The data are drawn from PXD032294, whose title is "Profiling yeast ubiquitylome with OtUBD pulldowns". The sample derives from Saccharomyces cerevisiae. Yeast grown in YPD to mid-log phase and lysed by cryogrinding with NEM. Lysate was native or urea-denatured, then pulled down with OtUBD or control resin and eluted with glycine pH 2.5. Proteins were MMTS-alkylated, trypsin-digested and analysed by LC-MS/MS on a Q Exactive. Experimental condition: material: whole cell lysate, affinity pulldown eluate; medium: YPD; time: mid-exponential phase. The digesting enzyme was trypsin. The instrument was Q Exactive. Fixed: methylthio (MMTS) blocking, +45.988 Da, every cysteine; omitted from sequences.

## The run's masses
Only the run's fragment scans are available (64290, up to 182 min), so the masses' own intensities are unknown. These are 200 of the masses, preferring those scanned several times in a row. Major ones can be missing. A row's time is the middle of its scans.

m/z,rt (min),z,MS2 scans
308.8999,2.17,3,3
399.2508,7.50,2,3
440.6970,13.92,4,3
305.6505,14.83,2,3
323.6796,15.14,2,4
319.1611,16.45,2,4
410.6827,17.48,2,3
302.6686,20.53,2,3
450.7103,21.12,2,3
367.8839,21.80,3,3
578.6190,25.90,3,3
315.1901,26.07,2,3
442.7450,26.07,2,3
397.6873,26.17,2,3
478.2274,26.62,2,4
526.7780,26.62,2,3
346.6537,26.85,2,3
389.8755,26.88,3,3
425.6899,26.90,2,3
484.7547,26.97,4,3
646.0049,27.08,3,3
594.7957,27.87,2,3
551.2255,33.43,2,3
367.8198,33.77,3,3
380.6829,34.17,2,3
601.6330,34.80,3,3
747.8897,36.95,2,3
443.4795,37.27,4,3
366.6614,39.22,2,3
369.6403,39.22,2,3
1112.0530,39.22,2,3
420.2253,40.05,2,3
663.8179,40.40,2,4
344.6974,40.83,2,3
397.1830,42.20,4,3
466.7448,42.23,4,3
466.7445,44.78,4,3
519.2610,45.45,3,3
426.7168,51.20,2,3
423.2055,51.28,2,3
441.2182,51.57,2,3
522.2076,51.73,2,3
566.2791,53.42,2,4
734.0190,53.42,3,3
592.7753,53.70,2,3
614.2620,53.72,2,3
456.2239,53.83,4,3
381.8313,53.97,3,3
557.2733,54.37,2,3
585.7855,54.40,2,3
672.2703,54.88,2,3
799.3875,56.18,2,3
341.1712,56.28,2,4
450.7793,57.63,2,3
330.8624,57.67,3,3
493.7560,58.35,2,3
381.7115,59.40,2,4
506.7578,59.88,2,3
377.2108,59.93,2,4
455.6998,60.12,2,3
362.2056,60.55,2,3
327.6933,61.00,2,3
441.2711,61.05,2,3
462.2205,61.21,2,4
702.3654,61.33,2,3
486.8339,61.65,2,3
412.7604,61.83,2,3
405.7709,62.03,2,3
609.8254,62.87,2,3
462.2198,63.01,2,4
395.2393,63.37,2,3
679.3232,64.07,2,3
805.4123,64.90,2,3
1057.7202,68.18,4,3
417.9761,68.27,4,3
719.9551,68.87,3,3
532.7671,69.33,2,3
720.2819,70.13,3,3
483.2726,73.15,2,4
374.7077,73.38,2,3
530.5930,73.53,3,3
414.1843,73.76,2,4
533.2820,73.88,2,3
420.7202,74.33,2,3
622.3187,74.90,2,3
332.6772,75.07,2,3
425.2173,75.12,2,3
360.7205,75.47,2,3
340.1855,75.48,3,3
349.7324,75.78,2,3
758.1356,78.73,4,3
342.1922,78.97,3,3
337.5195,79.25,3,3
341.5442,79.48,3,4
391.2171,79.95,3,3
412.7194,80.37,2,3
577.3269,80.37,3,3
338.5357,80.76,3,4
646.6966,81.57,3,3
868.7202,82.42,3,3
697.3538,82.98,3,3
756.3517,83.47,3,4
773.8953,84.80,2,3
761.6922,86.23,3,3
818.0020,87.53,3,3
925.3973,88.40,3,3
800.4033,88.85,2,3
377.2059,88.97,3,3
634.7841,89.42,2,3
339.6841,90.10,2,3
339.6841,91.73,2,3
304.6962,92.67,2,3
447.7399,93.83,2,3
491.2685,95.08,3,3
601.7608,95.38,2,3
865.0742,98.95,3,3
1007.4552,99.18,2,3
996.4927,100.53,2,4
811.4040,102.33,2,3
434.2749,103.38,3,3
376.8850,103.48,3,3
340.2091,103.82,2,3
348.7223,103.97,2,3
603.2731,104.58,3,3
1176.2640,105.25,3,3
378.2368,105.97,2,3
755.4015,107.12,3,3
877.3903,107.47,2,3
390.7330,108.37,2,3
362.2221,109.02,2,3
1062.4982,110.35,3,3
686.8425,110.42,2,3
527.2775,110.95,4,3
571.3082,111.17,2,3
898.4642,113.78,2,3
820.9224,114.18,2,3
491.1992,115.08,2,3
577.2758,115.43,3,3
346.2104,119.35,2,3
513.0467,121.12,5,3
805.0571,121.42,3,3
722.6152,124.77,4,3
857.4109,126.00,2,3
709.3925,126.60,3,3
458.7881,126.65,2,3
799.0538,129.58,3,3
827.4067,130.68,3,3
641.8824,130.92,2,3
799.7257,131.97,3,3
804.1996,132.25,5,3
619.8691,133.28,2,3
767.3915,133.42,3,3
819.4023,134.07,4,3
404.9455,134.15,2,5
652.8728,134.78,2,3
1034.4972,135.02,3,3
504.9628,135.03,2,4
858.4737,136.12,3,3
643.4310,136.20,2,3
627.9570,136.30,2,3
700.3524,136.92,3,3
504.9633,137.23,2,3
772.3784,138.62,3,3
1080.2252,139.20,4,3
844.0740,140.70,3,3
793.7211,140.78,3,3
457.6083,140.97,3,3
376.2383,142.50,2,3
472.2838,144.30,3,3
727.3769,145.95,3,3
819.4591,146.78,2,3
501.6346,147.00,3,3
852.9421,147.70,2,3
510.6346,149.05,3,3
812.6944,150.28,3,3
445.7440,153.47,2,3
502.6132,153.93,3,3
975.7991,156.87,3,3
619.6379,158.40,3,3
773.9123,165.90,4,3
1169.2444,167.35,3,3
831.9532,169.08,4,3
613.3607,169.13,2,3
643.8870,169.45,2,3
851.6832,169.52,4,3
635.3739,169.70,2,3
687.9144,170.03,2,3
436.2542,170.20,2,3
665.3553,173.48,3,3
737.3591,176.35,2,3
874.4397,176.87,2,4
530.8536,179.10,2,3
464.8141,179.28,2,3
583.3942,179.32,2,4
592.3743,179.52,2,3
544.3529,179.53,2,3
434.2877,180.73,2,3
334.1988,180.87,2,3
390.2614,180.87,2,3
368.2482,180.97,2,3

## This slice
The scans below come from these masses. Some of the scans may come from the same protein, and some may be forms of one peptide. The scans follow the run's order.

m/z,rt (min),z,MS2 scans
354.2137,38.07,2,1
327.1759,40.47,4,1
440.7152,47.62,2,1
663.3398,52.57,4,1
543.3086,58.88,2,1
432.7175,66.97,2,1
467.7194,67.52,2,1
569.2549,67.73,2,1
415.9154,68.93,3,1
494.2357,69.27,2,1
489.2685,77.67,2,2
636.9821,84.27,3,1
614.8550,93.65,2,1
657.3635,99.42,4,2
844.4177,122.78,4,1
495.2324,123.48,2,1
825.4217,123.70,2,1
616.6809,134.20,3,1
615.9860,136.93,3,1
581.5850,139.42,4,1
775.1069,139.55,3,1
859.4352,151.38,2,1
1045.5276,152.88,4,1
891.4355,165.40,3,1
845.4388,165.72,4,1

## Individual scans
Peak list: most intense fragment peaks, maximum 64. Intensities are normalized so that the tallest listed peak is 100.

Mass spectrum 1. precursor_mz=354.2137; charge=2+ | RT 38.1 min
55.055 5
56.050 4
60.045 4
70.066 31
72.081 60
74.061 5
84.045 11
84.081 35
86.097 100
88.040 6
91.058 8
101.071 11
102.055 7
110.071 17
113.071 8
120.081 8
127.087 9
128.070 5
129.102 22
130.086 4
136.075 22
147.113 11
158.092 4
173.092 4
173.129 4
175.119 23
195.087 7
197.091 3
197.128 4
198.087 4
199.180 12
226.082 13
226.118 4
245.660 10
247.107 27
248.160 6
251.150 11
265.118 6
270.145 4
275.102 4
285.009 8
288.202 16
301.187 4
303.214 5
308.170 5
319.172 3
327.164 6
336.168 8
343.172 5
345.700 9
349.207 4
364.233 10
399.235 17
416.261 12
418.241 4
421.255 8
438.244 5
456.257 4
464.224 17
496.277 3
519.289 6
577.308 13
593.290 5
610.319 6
What it could be: not identified

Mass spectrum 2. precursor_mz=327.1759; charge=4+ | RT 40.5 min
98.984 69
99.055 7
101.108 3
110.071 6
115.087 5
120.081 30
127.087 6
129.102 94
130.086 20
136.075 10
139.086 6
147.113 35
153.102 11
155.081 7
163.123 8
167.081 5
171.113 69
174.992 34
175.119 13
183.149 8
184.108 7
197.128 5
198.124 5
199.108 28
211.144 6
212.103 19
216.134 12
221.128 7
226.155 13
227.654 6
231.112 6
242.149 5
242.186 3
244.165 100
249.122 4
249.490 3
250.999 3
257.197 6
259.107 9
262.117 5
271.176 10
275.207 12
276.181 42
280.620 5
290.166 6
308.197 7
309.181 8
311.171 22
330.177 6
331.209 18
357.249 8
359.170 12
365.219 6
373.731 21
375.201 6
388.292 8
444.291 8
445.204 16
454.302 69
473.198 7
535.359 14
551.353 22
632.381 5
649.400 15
What it could be: {"SKNDDPNFLKK": 0.99}
Identified fragments: imm. K (101.108); imm. F (120.081); y(1)-H2O (129.102); y(1)-NH3 (130.086); y(1) (147.113); b(2)-H2O (198.124); b(2)-NH3 (199.108); b(2) (216.134); y(6)³⁺ (249.490); y(2)-H2O (257.197); y(2) (275.207); b(5)²⁺ (280.620); b(3) (330.177); internal PNF (359.170); y(6)-NH3²⁺ (365.219); y(6)²⁺ (373.731); internal NFL (375.201); y(3) (388.292); b(4) (445.204); internal KNDD (473.198); y(4) (535.359); y(5)-NH3 (632.381); y(5) (649.400)

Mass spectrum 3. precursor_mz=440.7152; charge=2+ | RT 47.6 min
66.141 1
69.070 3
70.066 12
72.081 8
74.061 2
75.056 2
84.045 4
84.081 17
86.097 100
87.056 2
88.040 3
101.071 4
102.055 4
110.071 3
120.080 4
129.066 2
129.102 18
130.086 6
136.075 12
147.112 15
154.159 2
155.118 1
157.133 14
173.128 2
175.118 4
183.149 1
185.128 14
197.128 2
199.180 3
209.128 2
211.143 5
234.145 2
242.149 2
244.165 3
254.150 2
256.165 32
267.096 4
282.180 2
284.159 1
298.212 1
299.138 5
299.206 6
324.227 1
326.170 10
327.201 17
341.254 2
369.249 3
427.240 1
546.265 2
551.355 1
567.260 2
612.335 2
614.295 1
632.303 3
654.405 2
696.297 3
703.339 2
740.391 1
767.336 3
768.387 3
What it could be: {"LAEWM[+15.9949]SK": 0.99}
Identified fragments: imm. E-H2O (84.045); imm. K-NH3 (84.081); imm. L/I (86.097); imm. E (102.055); y(1)-H2O (129.102); y(1)-NH3 (130.086); y(1) (147.112); a(2) (157.133); b(2) (185.128); y(2) (234.145); y(4) (567.260); y(5)-CH4SO (632.303); y(5) (696.297); y(6)-CH4SO (703.339); y(6) (767.336)

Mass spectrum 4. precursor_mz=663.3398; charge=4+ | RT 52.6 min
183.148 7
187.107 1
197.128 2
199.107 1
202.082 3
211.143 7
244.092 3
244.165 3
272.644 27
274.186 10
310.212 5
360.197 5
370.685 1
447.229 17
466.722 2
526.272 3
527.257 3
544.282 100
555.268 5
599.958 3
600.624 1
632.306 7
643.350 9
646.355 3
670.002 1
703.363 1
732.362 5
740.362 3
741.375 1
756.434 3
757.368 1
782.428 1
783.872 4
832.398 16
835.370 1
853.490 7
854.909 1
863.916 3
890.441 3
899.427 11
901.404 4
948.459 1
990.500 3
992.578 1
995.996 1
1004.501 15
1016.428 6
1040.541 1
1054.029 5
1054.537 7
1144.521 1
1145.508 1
What it could be: no confident match

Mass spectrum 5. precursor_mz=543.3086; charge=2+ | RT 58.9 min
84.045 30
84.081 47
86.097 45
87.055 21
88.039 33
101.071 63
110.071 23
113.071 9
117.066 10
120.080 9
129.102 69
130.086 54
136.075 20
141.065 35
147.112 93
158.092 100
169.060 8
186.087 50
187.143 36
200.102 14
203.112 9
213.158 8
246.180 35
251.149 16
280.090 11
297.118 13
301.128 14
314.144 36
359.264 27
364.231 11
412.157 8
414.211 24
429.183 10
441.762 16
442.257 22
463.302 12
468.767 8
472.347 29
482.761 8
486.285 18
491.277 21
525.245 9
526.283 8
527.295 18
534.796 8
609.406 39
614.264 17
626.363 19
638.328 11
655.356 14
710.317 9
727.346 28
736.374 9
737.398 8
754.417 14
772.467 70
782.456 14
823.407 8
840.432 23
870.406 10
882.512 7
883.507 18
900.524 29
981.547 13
What it could be: {"NAQYHLLVK": 0.99}
Identified fragments: imm. Q-NH3 (84.045); imm. K-NH3 (84.081); imm. L/I (86.097); a(1) (87.055); imm. Q (101.071); imm. H (110.071); y(1)-H2O (129.102); y(1)-NH3 (130.086); imm. Y (136.075); y(1) (147.112); a(2) (158.092); b(2)-NH3 (169.060); b(2) (186.087); internal AQ (200.102); internal LV (213.158); y(2) (246.180); internal HL (251.149); b(3)-NH3 (297.118); internal YH (301.128); b(3) (314.144); y(3) (359.264); internal HLL (364.231); internal YHL (414.211); internal QYH (429.183); y(7)-NH3²⁺ (442.257); internal HLLV (463.302); y(4) (472.347); y(8)²⁺ (486.285); internal YHLL (527.295); p-NH3²⁺ (534.796); y(5) (609.406); b(5) (614.264); b(6)-NH3 (710.317); b(6) (727.346); y(6) (772.467); b(7)-NH3 (823.407); b(7) (840.432); y(7)-NH3 (883.507); y(7) (900.524)

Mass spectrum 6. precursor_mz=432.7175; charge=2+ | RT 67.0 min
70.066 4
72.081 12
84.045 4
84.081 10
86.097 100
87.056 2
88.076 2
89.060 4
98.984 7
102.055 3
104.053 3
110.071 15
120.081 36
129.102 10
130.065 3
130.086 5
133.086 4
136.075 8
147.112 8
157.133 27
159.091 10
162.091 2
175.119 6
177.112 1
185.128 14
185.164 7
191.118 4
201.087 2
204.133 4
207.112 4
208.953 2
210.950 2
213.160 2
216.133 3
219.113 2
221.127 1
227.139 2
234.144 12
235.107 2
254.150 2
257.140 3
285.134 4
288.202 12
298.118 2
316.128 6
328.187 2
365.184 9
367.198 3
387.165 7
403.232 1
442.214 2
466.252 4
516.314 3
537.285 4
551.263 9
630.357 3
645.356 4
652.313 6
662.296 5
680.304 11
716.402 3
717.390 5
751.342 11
Relative to scan 3, this peptide measures about 16.00 Da lighter. Shared peaks include scan 3's b(2), y(1) and y(2). Moved by the same mass: that scan's y(4) to 551.263, y(5) to 680.304, y(6) to 751.342.
What it could be: {"LAEWMSK": 0.99}
Identified fragments: imm. E-H2O (84.045); imm. K-NH3 (84.081); imm. L/I (86.097); imm. E (102.055); imm. M (104.053); y(1)-H2O (129.102); y(1)-NH3 (130.086); y(1) (147.112); a(2) (157.133); imm. W (159.091); b(2) (185.128); internal AE (201.087); y(2)-H2O (216.133); y(2) (234.144); internal EW-H2O (298.118); internal EW (316.128); y(3) (365.184); internal AEW (387.165); y(4) (551.263); y(5)-H2O (662.296); y(5) (680.304); y(6) (751.342)

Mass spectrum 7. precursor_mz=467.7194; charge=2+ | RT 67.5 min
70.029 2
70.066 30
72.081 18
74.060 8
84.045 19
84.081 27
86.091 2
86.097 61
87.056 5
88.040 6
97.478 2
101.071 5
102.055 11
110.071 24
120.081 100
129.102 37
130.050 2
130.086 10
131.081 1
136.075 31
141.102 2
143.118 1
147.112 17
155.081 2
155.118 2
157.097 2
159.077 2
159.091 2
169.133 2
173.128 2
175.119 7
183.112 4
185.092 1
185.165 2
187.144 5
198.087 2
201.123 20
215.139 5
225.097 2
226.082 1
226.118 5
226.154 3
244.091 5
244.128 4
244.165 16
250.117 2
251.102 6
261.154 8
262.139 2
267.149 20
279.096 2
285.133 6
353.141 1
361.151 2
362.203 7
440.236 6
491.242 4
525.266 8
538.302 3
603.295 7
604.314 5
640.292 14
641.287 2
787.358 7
What it could be: {"FFDYTNK": 0.99}
Identified fragments: imm. T (74.060); imm. K-NH3 (84.081); imm. N (87.056); imm. D (88.040); imm. F (120.081); y(1)-H2O (129.102); y(1)-NH3 (130.086); imm. Y (136.075); y(1) (147.112); y(2)-NH3 (244.128); y(2) (261.154); a(2) (267.149); y(3) (362.203); y(4) (525.266); y(5) (640.292); y(6) (787.358)

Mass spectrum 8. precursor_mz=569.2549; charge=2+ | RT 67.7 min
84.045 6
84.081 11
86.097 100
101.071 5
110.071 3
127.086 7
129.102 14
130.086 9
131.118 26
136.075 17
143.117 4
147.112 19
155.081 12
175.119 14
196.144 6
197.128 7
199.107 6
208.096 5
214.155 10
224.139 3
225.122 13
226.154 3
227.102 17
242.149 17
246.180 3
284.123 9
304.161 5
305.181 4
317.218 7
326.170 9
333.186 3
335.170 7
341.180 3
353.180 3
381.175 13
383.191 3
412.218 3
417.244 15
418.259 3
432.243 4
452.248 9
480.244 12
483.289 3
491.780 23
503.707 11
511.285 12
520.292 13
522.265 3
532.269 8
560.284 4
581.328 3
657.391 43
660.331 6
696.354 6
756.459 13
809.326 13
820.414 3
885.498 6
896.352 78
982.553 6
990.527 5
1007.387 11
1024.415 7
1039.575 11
What it could be: {"IQSCQDLER": 0.99}
Identified fragments: imm. E-H2O (84.045); imm. L/I (86.097); imm. Q (101.071); y(1) (175.119); a(2) (214.155); b(2)-H2O (224.139); b(2)-NH3 (225.122); b(2) (242.149); y(2) (304.161); y(3) (417.244); y(8)-H2O²⁺ (503.707); y(4) (532.269); y(5) (660.331); y(6) (809.326); y(7) (896.352); y(8)-NH3 (1007.387); y(8) (1024.415)

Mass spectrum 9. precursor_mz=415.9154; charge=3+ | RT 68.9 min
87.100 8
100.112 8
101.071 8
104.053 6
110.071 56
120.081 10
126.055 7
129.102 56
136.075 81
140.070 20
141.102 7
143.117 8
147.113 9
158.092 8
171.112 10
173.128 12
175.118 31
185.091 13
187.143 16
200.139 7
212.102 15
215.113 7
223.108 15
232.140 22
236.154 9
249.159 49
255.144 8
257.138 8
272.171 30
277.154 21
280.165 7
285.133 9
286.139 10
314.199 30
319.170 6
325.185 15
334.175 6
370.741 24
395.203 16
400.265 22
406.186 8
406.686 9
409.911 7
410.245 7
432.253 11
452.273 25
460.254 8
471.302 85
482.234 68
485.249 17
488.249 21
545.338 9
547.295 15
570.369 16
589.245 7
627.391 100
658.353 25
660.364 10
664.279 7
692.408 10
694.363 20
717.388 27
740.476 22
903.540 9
What it could be: {"QTIYLGVAKPR": 0.99}
Identified fragments: a(1) (101.071); imm. Y (136.075); internal LG-CO (143.117); y(1)-NH3 (158.092); internal LG (171.112); y(1) (175.118); internal AK (200.139); b(2)-H2O (212.102); y(4)²⁺ (236.154); internal IY-CO (249.159); y(2)-NH3 (255.144); y(2) (272.171); internal IY (277.154); y(6)²⁺ (314.199); b(3)-H2O (325.185); internal YLG (334.175); y(7)²⁺ (370.741); y(3) (400.265); p-H2O³⁺ (409.911); p-H2O³⁺ isotope (410.245); y(8)²⁺ (452.273); y(4) (471.302); b(4)-H2O (488.249); y(5) (570.369); y(6) (627.391); b(6)-H2O (658.353); y(7) (740.476); y(8) (903.540)

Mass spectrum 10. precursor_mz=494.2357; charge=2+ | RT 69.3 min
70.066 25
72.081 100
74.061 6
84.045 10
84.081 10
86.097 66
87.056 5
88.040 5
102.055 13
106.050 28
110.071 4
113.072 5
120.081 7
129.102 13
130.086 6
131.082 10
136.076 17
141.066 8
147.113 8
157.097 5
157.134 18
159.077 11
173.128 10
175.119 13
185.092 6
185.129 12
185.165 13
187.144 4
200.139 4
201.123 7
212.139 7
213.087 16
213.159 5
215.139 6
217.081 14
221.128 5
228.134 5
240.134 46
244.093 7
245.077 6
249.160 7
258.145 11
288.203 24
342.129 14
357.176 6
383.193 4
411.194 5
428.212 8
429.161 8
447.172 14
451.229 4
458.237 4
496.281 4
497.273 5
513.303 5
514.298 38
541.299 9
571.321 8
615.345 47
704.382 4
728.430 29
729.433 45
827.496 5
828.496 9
What it could be: {"ALENLPDES": 0.95}
Identified fragments: imm. P (70.066); imm. E-H2O (84.045); imm. L/I (86.097); imm. N (87.056); y(1)-H2O (88.040); imm. E (102.055); y(1) (106.050); a(2) (157.134); b(2) (185.129); y(2)-H2O (217.081); internal PDE (342.129); internal LEN (357.176); b(4) (428.212); y(4)-H2O (429.161); y(4) (447.172); a(5) (513.303); b(5) (541.299)

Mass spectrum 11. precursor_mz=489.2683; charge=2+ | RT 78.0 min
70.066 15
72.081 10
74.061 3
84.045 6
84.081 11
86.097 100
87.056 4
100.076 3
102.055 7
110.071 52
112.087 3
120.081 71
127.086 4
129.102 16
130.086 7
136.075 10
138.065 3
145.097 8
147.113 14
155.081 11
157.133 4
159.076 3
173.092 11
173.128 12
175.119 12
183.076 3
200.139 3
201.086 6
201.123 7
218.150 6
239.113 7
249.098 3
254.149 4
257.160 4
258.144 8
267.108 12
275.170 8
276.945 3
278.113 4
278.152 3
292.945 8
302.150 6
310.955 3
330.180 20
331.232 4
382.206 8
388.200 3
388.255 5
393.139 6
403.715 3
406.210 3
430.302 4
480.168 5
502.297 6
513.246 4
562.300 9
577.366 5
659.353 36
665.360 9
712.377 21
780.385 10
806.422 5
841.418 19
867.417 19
What it could be: {"EAAEFVLAK": 0.99}
Identified fragments: imm. V (72.081); imm. E-H2O (84.045); imm. K-NH3 (84.081); imm. L/I (86.097); a(1) (102.055); imm. F (120.081); y(1)-H2O (129.102); y(1)-NH3 (130.086); y(1) (147.113); a(2) (173.092); b(2)-H2O (183.076); y(2)-H2O (200.139); b(2) (201.086); y(2)-NH3 (201.123); y(2) (218.150); y(3) (331.232); y(4) (430.302); y(5) (577.366)

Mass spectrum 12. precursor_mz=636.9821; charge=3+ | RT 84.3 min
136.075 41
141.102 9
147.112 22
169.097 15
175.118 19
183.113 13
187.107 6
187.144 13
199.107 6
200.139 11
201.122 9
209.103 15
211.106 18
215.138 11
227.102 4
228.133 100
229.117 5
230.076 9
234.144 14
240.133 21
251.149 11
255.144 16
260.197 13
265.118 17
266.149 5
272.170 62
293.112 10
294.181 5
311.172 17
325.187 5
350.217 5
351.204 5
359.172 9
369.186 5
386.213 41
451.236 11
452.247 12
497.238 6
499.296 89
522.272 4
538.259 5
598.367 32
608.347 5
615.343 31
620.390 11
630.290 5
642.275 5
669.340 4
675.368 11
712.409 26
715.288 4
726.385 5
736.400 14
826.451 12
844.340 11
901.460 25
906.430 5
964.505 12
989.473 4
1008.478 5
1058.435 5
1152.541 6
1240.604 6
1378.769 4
What it could be: {"LNMPAAAADNNNNVINPR": 0.99}
Identified fragments: internal PA-CO (141.102); internal PA (169.097); y(1) (175.118); a(2) (200.139); b(2)-NH3 (211.106); b(2) (228.133); internal DN (230.076); internal PAA (240.133); y(2)-NH3 (255.144); y(2) (272.170); internal PAAA (311.172); internal INP (325.187); b(3) (359.172); y(3)-NH3 (369.186); y(3) (386.213); y(4) (499.296); y(5) (598.367); b(7) (669.340); y(6) (712.409); y(7) (826.451); y(10)-NH3 (1152.541); y(11) (1240.604)

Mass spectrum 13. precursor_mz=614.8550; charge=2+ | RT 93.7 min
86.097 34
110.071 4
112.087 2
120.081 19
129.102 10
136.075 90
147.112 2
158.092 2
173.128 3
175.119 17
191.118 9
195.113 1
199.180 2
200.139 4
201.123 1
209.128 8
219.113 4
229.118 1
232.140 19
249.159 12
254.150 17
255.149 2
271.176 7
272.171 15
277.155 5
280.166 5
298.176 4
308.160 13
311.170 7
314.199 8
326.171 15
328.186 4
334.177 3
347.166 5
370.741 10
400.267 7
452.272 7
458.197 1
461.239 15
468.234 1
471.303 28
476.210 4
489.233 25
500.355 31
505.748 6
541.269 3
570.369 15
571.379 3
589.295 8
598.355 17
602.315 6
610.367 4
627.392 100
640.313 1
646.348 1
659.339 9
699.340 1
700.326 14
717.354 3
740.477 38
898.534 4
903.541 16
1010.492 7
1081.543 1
Relative to scan 9, the neutral mass is about 17.03 Da lighter. Shared peaks include that scan's y(4), y(5), y(6), y(6)²⁺, y(7), y(7)²⁺, y(8) and y(8)²⁺.
What it could be: {"[-17.0265]-QTIYLGVAKPR": 0.99}
Identified fragments: imm. L/I (86.097); imm. R-NH3 (112.087); imm. Y (136.075); y(1)-NH3 (158.092); y(1) (175.119); internal AK (200.139); internal IY-CO (249.159); y(2) (272.171); internal IY (277.155); a(3) (298.176); b(3)-H2O (308.160); y(6)²⁺ (314.199); b(3) (326.171); internal YLG (334.177); y(7)²⁺ (370.741); y(3) (400.267); y(8)²⁺ (452.272); a(4) (461.239); y(4) (471.303); b(4) (489.233); y(5) (570.369); b(5) (602.315); y(6)-NH3 (610.367); y(6) (627.392); b(6) (659.339); y(7) (740.477); y(8) (903.541)

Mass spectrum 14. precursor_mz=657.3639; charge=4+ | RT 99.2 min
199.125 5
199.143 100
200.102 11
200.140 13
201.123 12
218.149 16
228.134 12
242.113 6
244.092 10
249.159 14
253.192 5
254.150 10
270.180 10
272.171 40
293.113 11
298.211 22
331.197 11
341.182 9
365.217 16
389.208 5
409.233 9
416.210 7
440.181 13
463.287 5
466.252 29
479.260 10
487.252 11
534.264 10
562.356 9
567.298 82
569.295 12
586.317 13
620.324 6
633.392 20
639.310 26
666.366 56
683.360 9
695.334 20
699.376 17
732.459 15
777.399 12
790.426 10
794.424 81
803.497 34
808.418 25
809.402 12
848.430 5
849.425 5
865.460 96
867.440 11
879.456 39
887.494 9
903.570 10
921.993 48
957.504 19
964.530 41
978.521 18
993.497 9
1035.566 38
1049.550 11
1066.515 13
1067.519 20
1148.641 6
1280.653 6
What it could be: {"VVVATSLNPPKENELAVAQVTGHPR": 0.99}
Identified fragments: b(2) (199.143); internal AQ (200.102); internal LN-CO (200.140); internal SL (201.123); internal LN (228.134); internal EN (244.092); internal VVA (270.180); y(2) (272.171); b(3) (298.211); y(3) (409.233); internal TSLN (416.210); y(4) (466.252); y(5) (567.298); y(6) (666.366); internal PPKENE (695.334); y(7)-NH3 (777.399); y(7) (794.424); y(8)-NH3 (848.430); y(8) (865.460); y(17)²⁺ (921.993); y(9) (964.530); y(10) (1035.566); y(11) (1148.641)

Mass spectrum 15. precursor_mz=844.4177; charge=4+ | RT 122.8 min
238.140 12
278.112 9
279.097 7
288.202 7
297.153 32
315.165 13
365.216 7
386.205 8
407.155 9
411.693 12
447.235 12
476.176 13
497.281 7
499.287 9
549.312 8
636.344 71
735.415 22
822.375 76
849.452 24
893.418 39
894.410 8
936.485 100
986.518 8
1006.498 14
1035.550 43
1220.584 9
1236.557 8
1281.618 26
What it could be: {"INSIAIQEN[+0.9840]GTIEGGKLDNGEDVLAPYDHYK": 0.20, "INSIAIQENGTIEGGKLDNGEDVLAPYDHYK selected as M+1": 0.20, "INSIAIQENGTIEGGKLDN[+0.9840]GEDVLAPYDHYK": 0.20, "none of these": 0.40}
A deamidated peptide is hard to tell from a heavier isotope of the unmodified one.
Identified fragments for the leading candidate: b(3)-H2O (297.153); b(3) (315.165); internal NSIA (386.205); y(6)²⁺ (411.693); y(3) (447.235); b(5) (499.287); y(6) (822.375); y(7) (893.418); y(8) (1006.498); y(10) (1220.584)

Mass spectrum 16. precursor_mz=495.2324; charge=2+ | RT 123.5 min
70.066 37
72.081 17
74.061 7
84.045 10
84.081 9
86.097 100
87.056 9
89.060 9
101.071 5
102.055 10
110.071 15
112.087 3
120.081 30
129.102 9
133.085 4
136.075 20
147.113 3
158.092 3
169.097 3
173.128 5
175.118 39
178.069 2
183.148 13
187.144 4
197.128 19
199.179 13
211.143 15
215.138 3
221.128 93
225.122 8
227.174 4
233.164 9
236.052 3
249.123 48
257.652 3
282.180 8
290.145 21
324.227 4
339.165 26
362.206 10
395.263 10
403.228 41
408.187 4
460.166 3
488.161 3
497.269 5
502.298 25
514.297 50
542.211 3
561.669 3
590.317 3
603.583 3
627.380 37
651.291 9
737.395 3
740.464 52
What it could be: {"[-17.0265]-QLNCVIDR": 0.99}
Identified fragments: imm. V (72.081); a(1) (84.045); imm. L/I (86.097); imm. N (87.056); imm. Q (101.071); imm. R-NH3 (112.087); y(1)-NH3 (158.092); y(1) (175.118); a(2) (197.128); b(2) (225.122); y(2) (290.145); b(3) (339.165); y(3) (403.228); a(4) (460.166); b(4) (488.161); y(4) (502.298); y(5) (651.291)
Probably co-isolated: TFILPLER (2+), giving b(2) (249.123); b(3) (362.206); y(4) (514.297); y(5) (627.380); y(6) (740.464)

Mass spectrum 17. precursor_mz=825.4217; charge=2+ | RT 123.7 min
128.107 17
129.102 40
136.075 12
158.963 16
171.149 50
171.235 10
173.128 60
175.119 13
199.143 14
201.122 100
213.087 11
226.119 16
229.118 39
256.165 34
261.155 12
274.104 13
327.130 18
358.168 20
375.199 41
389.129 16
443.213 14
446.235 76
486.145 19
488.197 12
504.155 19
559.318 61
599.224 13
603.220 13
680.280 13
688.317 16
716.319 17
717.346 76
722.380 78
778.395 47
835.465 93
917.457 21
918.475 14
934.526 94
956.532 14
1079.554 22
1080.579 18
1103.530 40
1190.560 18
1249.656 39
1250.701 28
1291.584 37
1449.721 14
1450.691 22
What it could be: {"VTGDDDIVLYIANNK": 0.99}
Identified fragments: y(1)-H2O (129.102); imm. Y (136.075); a(2) (173.128); b(2) (201.122); internal DI (229.118); y(2) (261.155); internal TGD (274.104); y(3)-NH3 (358.168); y(3) (375.199); internal TGDD (389.129); internal DDIV (443.213); y(4) (446.235); b(5) (488.197); y(5) (559.318); b(6) (603.220); y(6) (722.380); y(7) (835.465); y(8) (934.526); y(13) (1449.721)

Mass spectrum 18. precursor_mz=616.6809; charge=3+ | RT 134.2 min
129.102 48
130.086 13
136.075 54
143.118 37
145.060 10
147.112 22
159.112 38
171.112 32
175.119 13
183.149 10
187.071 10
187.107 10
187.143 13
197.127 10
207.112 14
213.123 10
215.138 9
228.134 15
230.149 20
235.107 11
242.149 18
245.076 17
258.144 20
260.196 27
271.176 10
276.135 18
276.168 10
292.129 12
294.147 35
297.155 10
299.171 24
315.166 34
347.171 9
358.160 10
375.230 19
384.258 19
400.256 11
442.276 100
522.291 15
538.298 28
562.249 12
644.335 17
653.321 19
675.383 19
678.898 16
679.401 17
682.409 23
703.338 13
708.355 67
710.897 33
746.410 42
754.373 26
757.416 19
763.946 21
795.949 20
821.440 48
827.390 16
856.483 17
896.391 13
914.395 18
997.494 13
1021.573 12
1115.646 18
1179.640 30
What it could be: {"SGIGIAGIGTFKPELIM[+15.9949]K": 0.99}
Identified fragments: y(1)-H2O (129.102); y(1)-NH3 (130.086); b(2) (145.060); y(1) (147.112); internal GIG (228.134); a(3) (230.149); internal GIA (242.149); b(3) (258.144); y(2)-H2O (276.135); y(2) (294.147); b(4)-H2O (297.155); internal GIAG (299.171); b(4) (315.166); b(7)-H2O (538.298); y(12)²⁺ (675.383); y(13)-CH4SO²⁺ (678.898); y(13)-CH4SO²⁺ isotope (679.401); y(6)-CH4SO (682.409); y(13)²⁺ (710.897); y(6) (746.410); y(15)-CH4SO²⁺ (763.946); y(15)²⁺ (795.949); y(8) (1021.573); y(10)-CH4SO (1115.646); y(10) (1179.640)

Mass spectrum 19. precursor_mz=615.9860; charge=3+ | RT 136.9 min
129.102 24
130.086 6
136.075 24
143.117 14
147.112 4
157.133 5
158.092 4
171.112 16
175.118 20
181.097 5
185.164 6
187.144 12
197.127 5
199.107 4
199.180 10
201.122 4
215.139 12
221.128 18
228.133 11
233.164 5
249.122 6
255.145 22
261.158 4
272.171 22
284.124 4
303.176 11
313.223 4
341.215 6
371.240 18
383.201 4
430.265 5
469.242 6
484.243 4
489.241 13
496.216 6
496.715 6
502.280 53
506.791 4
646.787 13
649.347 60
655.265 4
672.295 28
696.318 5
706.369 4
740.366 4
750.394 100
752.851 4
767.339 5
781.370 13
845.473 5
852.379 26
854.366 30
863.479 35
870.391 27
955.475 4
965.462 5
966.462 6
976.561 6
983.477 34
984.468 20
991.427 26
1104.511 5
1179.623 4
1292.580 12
What it could be: {"KNADNEPTLITFMVPR": 0.99}
Identified fragments: y(1)-NH3 (158.092); internal PT-CO (171.112); y(1) (175.118); internal PT-H2O (181.097); internal TL-CO (187.144); internal VP (197.127); internal PT (199.107); internal TL (215.139); internal TF-CO (221.128); internal TF (249.122); y(2)-NH3 (255.145); y(2) (272.171); y(3) (371.240); y(4) (502.280); y(5) (649.347); b(6)-NH3 (655.265); b(6) (672.295); y(6) (750.394); y(7)-H2O (845.473); b(8)-H2O (852.379); y(7) (863.479); b(8) (870.391); a(9) (955.475); b(9)-H2O (965.462); b(9)-H2O isotope (966.462); y(8) (976.561); b(9) (983.477)

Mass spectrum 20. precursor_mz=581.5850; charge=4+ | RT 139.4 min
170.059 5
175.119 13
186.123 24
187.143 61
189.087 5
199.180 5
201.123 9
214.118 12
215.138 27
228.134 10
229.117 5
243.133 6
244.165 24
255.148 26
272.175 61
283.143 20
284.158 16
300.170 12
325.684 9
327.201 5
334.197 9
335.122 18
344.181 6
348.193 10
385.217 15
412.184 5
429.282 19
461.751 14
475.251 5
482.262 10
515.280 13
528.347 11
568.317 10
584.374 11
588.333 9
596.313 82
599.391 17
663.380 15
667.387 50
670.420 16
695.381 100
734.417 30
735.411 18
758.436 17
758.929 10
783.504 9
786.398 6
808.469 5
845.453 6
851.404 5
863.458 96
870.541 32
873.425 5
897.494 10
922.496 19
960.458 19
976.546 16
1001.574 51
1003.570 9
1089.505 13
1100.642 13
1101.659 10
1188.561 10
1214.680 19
What it could be: {"LRDPNVISTINVMSLAAVGKPK": 0.99}
Identified fragments: internal AVG (228.134); y(2) (244.165); y(7)-NH3²⁺ (327.201); b(6)²⁺ (348.193); b(3) (385.217); y(4) (429.282); y(5) (528.347); a(5) (568.317); b(5) (596.313); y(6) (599.391); a(6) (667.387); y(7) (670.420); b(6) (695.381); y(15)²⁺ (758.436); y(8) (783.504); b(7) (808.469); y(9) (870.541); b(19)²⁺ (976.546); y(10) (1001.574); y(11) (1100.642); y(12) (1214.680)

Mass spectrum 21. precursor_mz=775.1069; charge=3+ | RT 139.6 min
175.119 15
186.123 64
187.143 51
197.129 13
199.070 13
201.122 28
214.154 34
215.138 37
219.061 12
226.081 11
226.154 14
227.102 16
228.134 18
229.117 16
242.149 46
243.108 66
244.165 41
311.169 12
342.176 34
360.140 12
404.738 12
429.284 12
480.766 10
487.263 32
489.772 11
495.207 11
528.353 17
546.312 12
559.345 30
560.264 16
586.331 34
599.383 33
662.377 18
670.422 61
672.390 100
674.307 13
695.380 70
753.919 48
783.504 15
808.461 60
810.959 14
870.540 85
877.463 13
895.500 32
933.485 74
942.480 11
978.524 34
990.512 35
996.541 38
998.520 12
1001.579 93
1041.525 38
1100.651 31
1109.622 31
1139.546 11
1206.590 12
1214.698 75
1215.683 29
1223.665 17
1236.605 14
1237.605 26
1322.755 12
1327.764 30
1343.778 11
Same neutral mass as scan 20, at another charge and at about the same time. The peaks in common include scan 20's y(5), y(6), y(7), y(8), y(9), y(10), y(11) and y(12).
What it could be: {"LRDPNVISTINVMSLAAVGKPK": 0.99}
Identified fragments: internal GK (186.123); internal TI-CO (187.143); internal TI-H2O (197.129); internal IS (201.122); internal TI (215.138); y(2)-H2O (226.154); internal IN (228.134); internal AAV (242.149); y(2) (244.165); internal PNV (311.169); b(7)²⁺ (404.738); y(4) (429.284); b(9)-H2O²⁺ (489.772); y(5) (528.353); b(10)-H2O²⁺ (546.312); y(6) (599.383); y(7) (670.422); b(6) (695.380); y(8) (783.504); b(7) (808.461); y(9) (870.540); b(8) (895.500); b(9)-H2O (978.524); b(9) (996.541); y(10) (1001.579); y(11) (1100.651); b(10) (1109.622); y(12) (1214.698); b(11) (1223.665); b(12) (1322.755); y(13) (1327.764)

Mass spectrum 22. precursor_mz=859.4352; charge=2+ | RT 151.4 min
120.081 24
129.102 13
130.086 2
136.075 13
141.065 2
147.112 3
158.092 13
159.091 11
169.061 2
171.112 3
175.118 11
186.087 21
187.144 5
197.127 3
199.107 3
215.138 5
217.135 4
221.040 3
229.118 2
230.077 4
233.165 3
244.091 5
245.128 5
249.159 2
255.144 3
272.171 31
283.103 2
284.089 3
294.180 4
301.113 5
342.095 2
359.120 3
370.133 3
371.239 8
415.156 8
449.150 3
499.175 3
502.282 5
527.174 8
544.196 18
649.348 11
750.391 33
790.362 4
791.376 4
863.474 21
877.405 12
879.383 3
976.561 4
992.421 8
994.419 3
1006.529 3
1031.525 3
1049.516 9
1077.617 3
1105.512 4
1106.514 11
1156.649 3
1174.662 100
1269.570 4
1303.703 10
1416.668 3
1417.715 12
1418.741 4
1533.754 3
Relative to scan 19, the neutral mass is about 128.08 Da lighter. Recurring here: that scan's y(1), y(2), y(3), y(4), y(5), y(6), y(7) and y(8).
What it could be: {"NADNEPTLITFMVPR": 0.99}
Identified fragments: imm. F (120.081); a(2) (158.092); b(2)-NH3 (169.061); internal PT-CO (171.112); y(1) (175.118); b(2) (186.087); internal TL-CO (187.144); internal VP (197.127); internal PT (199.107); internal TL (215.138); internal DN (230.077); internal NE (244.091); y(2)-NH3 (255.144); y(2) (272.171); b(3)-H2O (283.103); b(3)-NH3 (284.089); b(3) (301.113); internal DNE (359.120); y(3) (371.239); b(4) (415.156); y(4) (502.282); b(5)-NH3 (527.174); b(5) (544.196); y(5) (649.348); y(6) (750.391); y(7) (863.474); y(8) (976.561); y(9) (1077.617); y(10)-H2O (1156.649); y(10) (1174.662); y(11) (1303.703)

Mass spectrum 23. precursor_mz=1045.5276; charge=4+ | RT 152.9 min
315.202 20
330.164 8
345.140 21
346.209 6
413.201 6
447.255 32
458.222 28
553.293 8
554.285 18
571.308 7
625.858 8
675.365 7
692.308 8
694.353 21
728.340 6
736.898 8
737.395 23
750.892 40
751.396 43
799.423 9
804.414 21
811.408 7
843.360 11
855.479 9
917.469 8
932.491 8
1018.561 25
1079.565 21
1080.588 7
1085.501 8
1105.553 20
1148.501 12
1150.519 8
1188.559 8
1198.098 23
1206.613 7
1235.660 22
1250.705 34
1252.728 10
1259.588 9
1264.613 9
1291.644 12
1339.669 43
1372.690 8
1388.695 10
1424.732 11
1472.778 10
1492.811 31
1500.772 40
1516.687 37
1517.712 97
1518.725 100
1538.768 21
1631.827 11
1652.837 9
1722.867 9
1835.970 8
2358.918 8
What it could be: no confident match

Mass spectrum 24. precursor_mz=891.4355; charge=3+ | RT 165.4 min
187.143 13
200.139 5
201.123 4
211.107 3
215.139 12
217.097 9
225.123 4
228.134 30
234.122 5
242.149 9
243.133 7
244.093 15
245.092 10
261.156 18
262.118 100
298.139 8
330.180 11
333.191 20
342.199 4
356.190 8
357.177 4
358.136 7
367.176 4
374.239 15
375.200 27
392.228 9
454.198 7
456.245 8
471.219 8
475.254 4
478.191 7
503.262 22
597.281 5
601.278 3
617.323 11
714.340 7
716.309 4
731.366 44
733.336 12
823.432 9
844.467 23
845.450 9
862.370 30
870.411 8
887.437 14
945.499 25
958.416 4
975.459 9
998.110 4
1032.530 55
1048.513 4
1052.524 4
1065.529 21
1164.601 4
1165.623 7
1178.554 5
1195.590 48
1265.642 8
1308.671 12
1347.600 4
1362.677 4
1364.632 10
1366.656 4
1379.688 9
What it could be: {"FNIQPTWSFNELYSTINNELNK": 0.99}
Identified fragments: internal TI-CO (187.143); internal NI-CO (200.139); internal TI (215.139); internal EL-H2O (225.123); internal NI (228.134); a(2) (234.122); internal IQ (242.149); internal EL (243.133); internal NE (244.093); b(2)-NH3 (245.092); y(2) (261.156); b(2) (262.118); internal NIQ (356.190); y(6)-H2O²⁺ (357.177); internal NNE (358.136); y(3) (374.239); b(3) (375.200); internal INNE (471.219); internal SFNE (478.191); b(4) (503.262); y(5) (617.323); y(6)-NH3 (714.340); y(6) (731.366); b(7)-NH3 (870.411); b(7) (887.437); y(8) (945.499); y(9) (1032.530); y(10)-NH3 (1178.554); y(10) (1195.590); y(11) (1308.671); b(11)-NH3 (1347.600); b(11) (1364.632)

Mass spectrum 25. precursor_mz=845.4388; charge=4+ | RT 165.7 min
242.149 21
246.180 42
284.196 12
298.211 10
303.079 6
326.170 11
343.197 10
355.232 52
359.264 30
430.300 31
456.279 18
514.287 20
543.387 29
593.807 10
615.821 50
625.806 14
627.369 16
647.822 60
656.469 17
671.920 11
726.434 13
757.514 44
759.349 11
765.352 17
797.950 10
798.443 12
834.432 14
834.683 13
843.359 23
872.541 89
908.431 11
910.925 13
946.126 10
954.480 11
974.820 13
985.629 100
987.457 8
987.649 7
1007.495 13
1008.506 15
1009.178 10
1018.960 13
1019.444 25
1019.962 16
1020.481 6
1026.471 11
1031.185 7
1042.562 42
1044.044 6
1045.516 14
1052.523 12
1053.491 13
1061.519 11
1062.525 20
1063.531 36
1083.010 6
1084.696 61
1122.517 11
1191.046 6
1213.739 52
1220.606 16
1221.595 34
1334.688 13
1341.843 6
What it could be: unassigned

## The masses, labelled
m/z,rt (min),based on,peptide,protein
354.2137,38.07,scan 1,unassigned,-
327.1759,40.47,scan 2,SKNDDPNFLKK,LYS2
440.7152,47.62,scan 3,LAEWM[+15.9949]SK,LYS2
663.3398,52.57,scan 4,unassigned,-
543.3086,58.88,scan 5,NAQYHLLVK,RPN7
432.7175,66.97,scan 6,LAEWMSK,LYS2
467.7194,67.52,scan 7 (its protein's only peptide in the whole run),FFDYTNK,ROM2 (rests on one peptide)
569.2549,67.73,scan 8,IQSCQDLER,LYS2
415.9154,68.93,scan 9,QTIYLGVAKPR,LYS2
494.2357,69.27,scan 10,ALENLPDES,SSM4
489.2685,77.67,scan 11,EAAEFVLAK,RPN7
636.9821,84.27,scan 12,LNMPAAAADNNNNVINPR,SSM4
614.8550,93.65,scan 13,[-17.0265]-QTIYLGVAKPR,LYS2
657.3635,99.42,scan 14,VVVATSLNPPKENELAVAQVTGHPR,LYS2
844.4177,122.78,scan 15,INSIAIQEN[+0.9840]GTIEGGKLDNGEDVLAPYDHYK (only a guess),"LYS2, if the peptide is right"
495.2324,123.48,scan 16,[-17.0265]-QLNCVIDR,RPN7
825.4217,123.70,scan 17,VTGDDDIVLYIANNK,LYS2
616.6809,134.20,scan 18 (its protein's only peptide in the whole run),SGIGIAGIGTFKPELIM[+15.9949]K,VMA11 (rests on one peptide)
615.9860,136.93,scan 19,KNADNEPTLITFMVPR,LYS2
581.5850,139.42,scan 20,LRDPNVISTINVMSLAAVGKPK,LYS2
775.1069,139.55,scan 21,LRDPNVISTINVMSLAAVGKPK,LYS2
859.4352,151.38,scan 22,NADNEPTLITFMVPR,LYS2
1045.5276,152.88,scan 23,unassigned,-
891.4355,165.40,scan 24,FNIQPTWSFNELYSTINNELNK,LYS2
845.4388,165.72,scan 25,unassigned,-

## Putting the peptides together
- Scans 2, 3, 6, 8, 9, 13, 14, 17, 19, 20, 21, 22 and 24: 10 peptides of L-2-aminoadipate reductase (LYS2, P07702). These scans cover residues 69-83, 87-108, 125-133, 333-343, 496-502, 576-586, 733-748, 1081-1102 and 1225-1249 of its 1392 residues. Scan 15 may belong here too.
- Scans 5, 11 and 16: 3 peptides of 26S proteasome regulatory subunit RPN7 (RPN7, Q06103). These scans cover residues 45-53, 376-383 and 397-405 of its 429 residues.
- Scans 10 and 12: 2 peptides of ERAD-associated E3 ubiquitin-protein ligase DOA10 (SSM4, P40318). These scans cover residues 284-301 and 1311-1319 of its 1319 residues.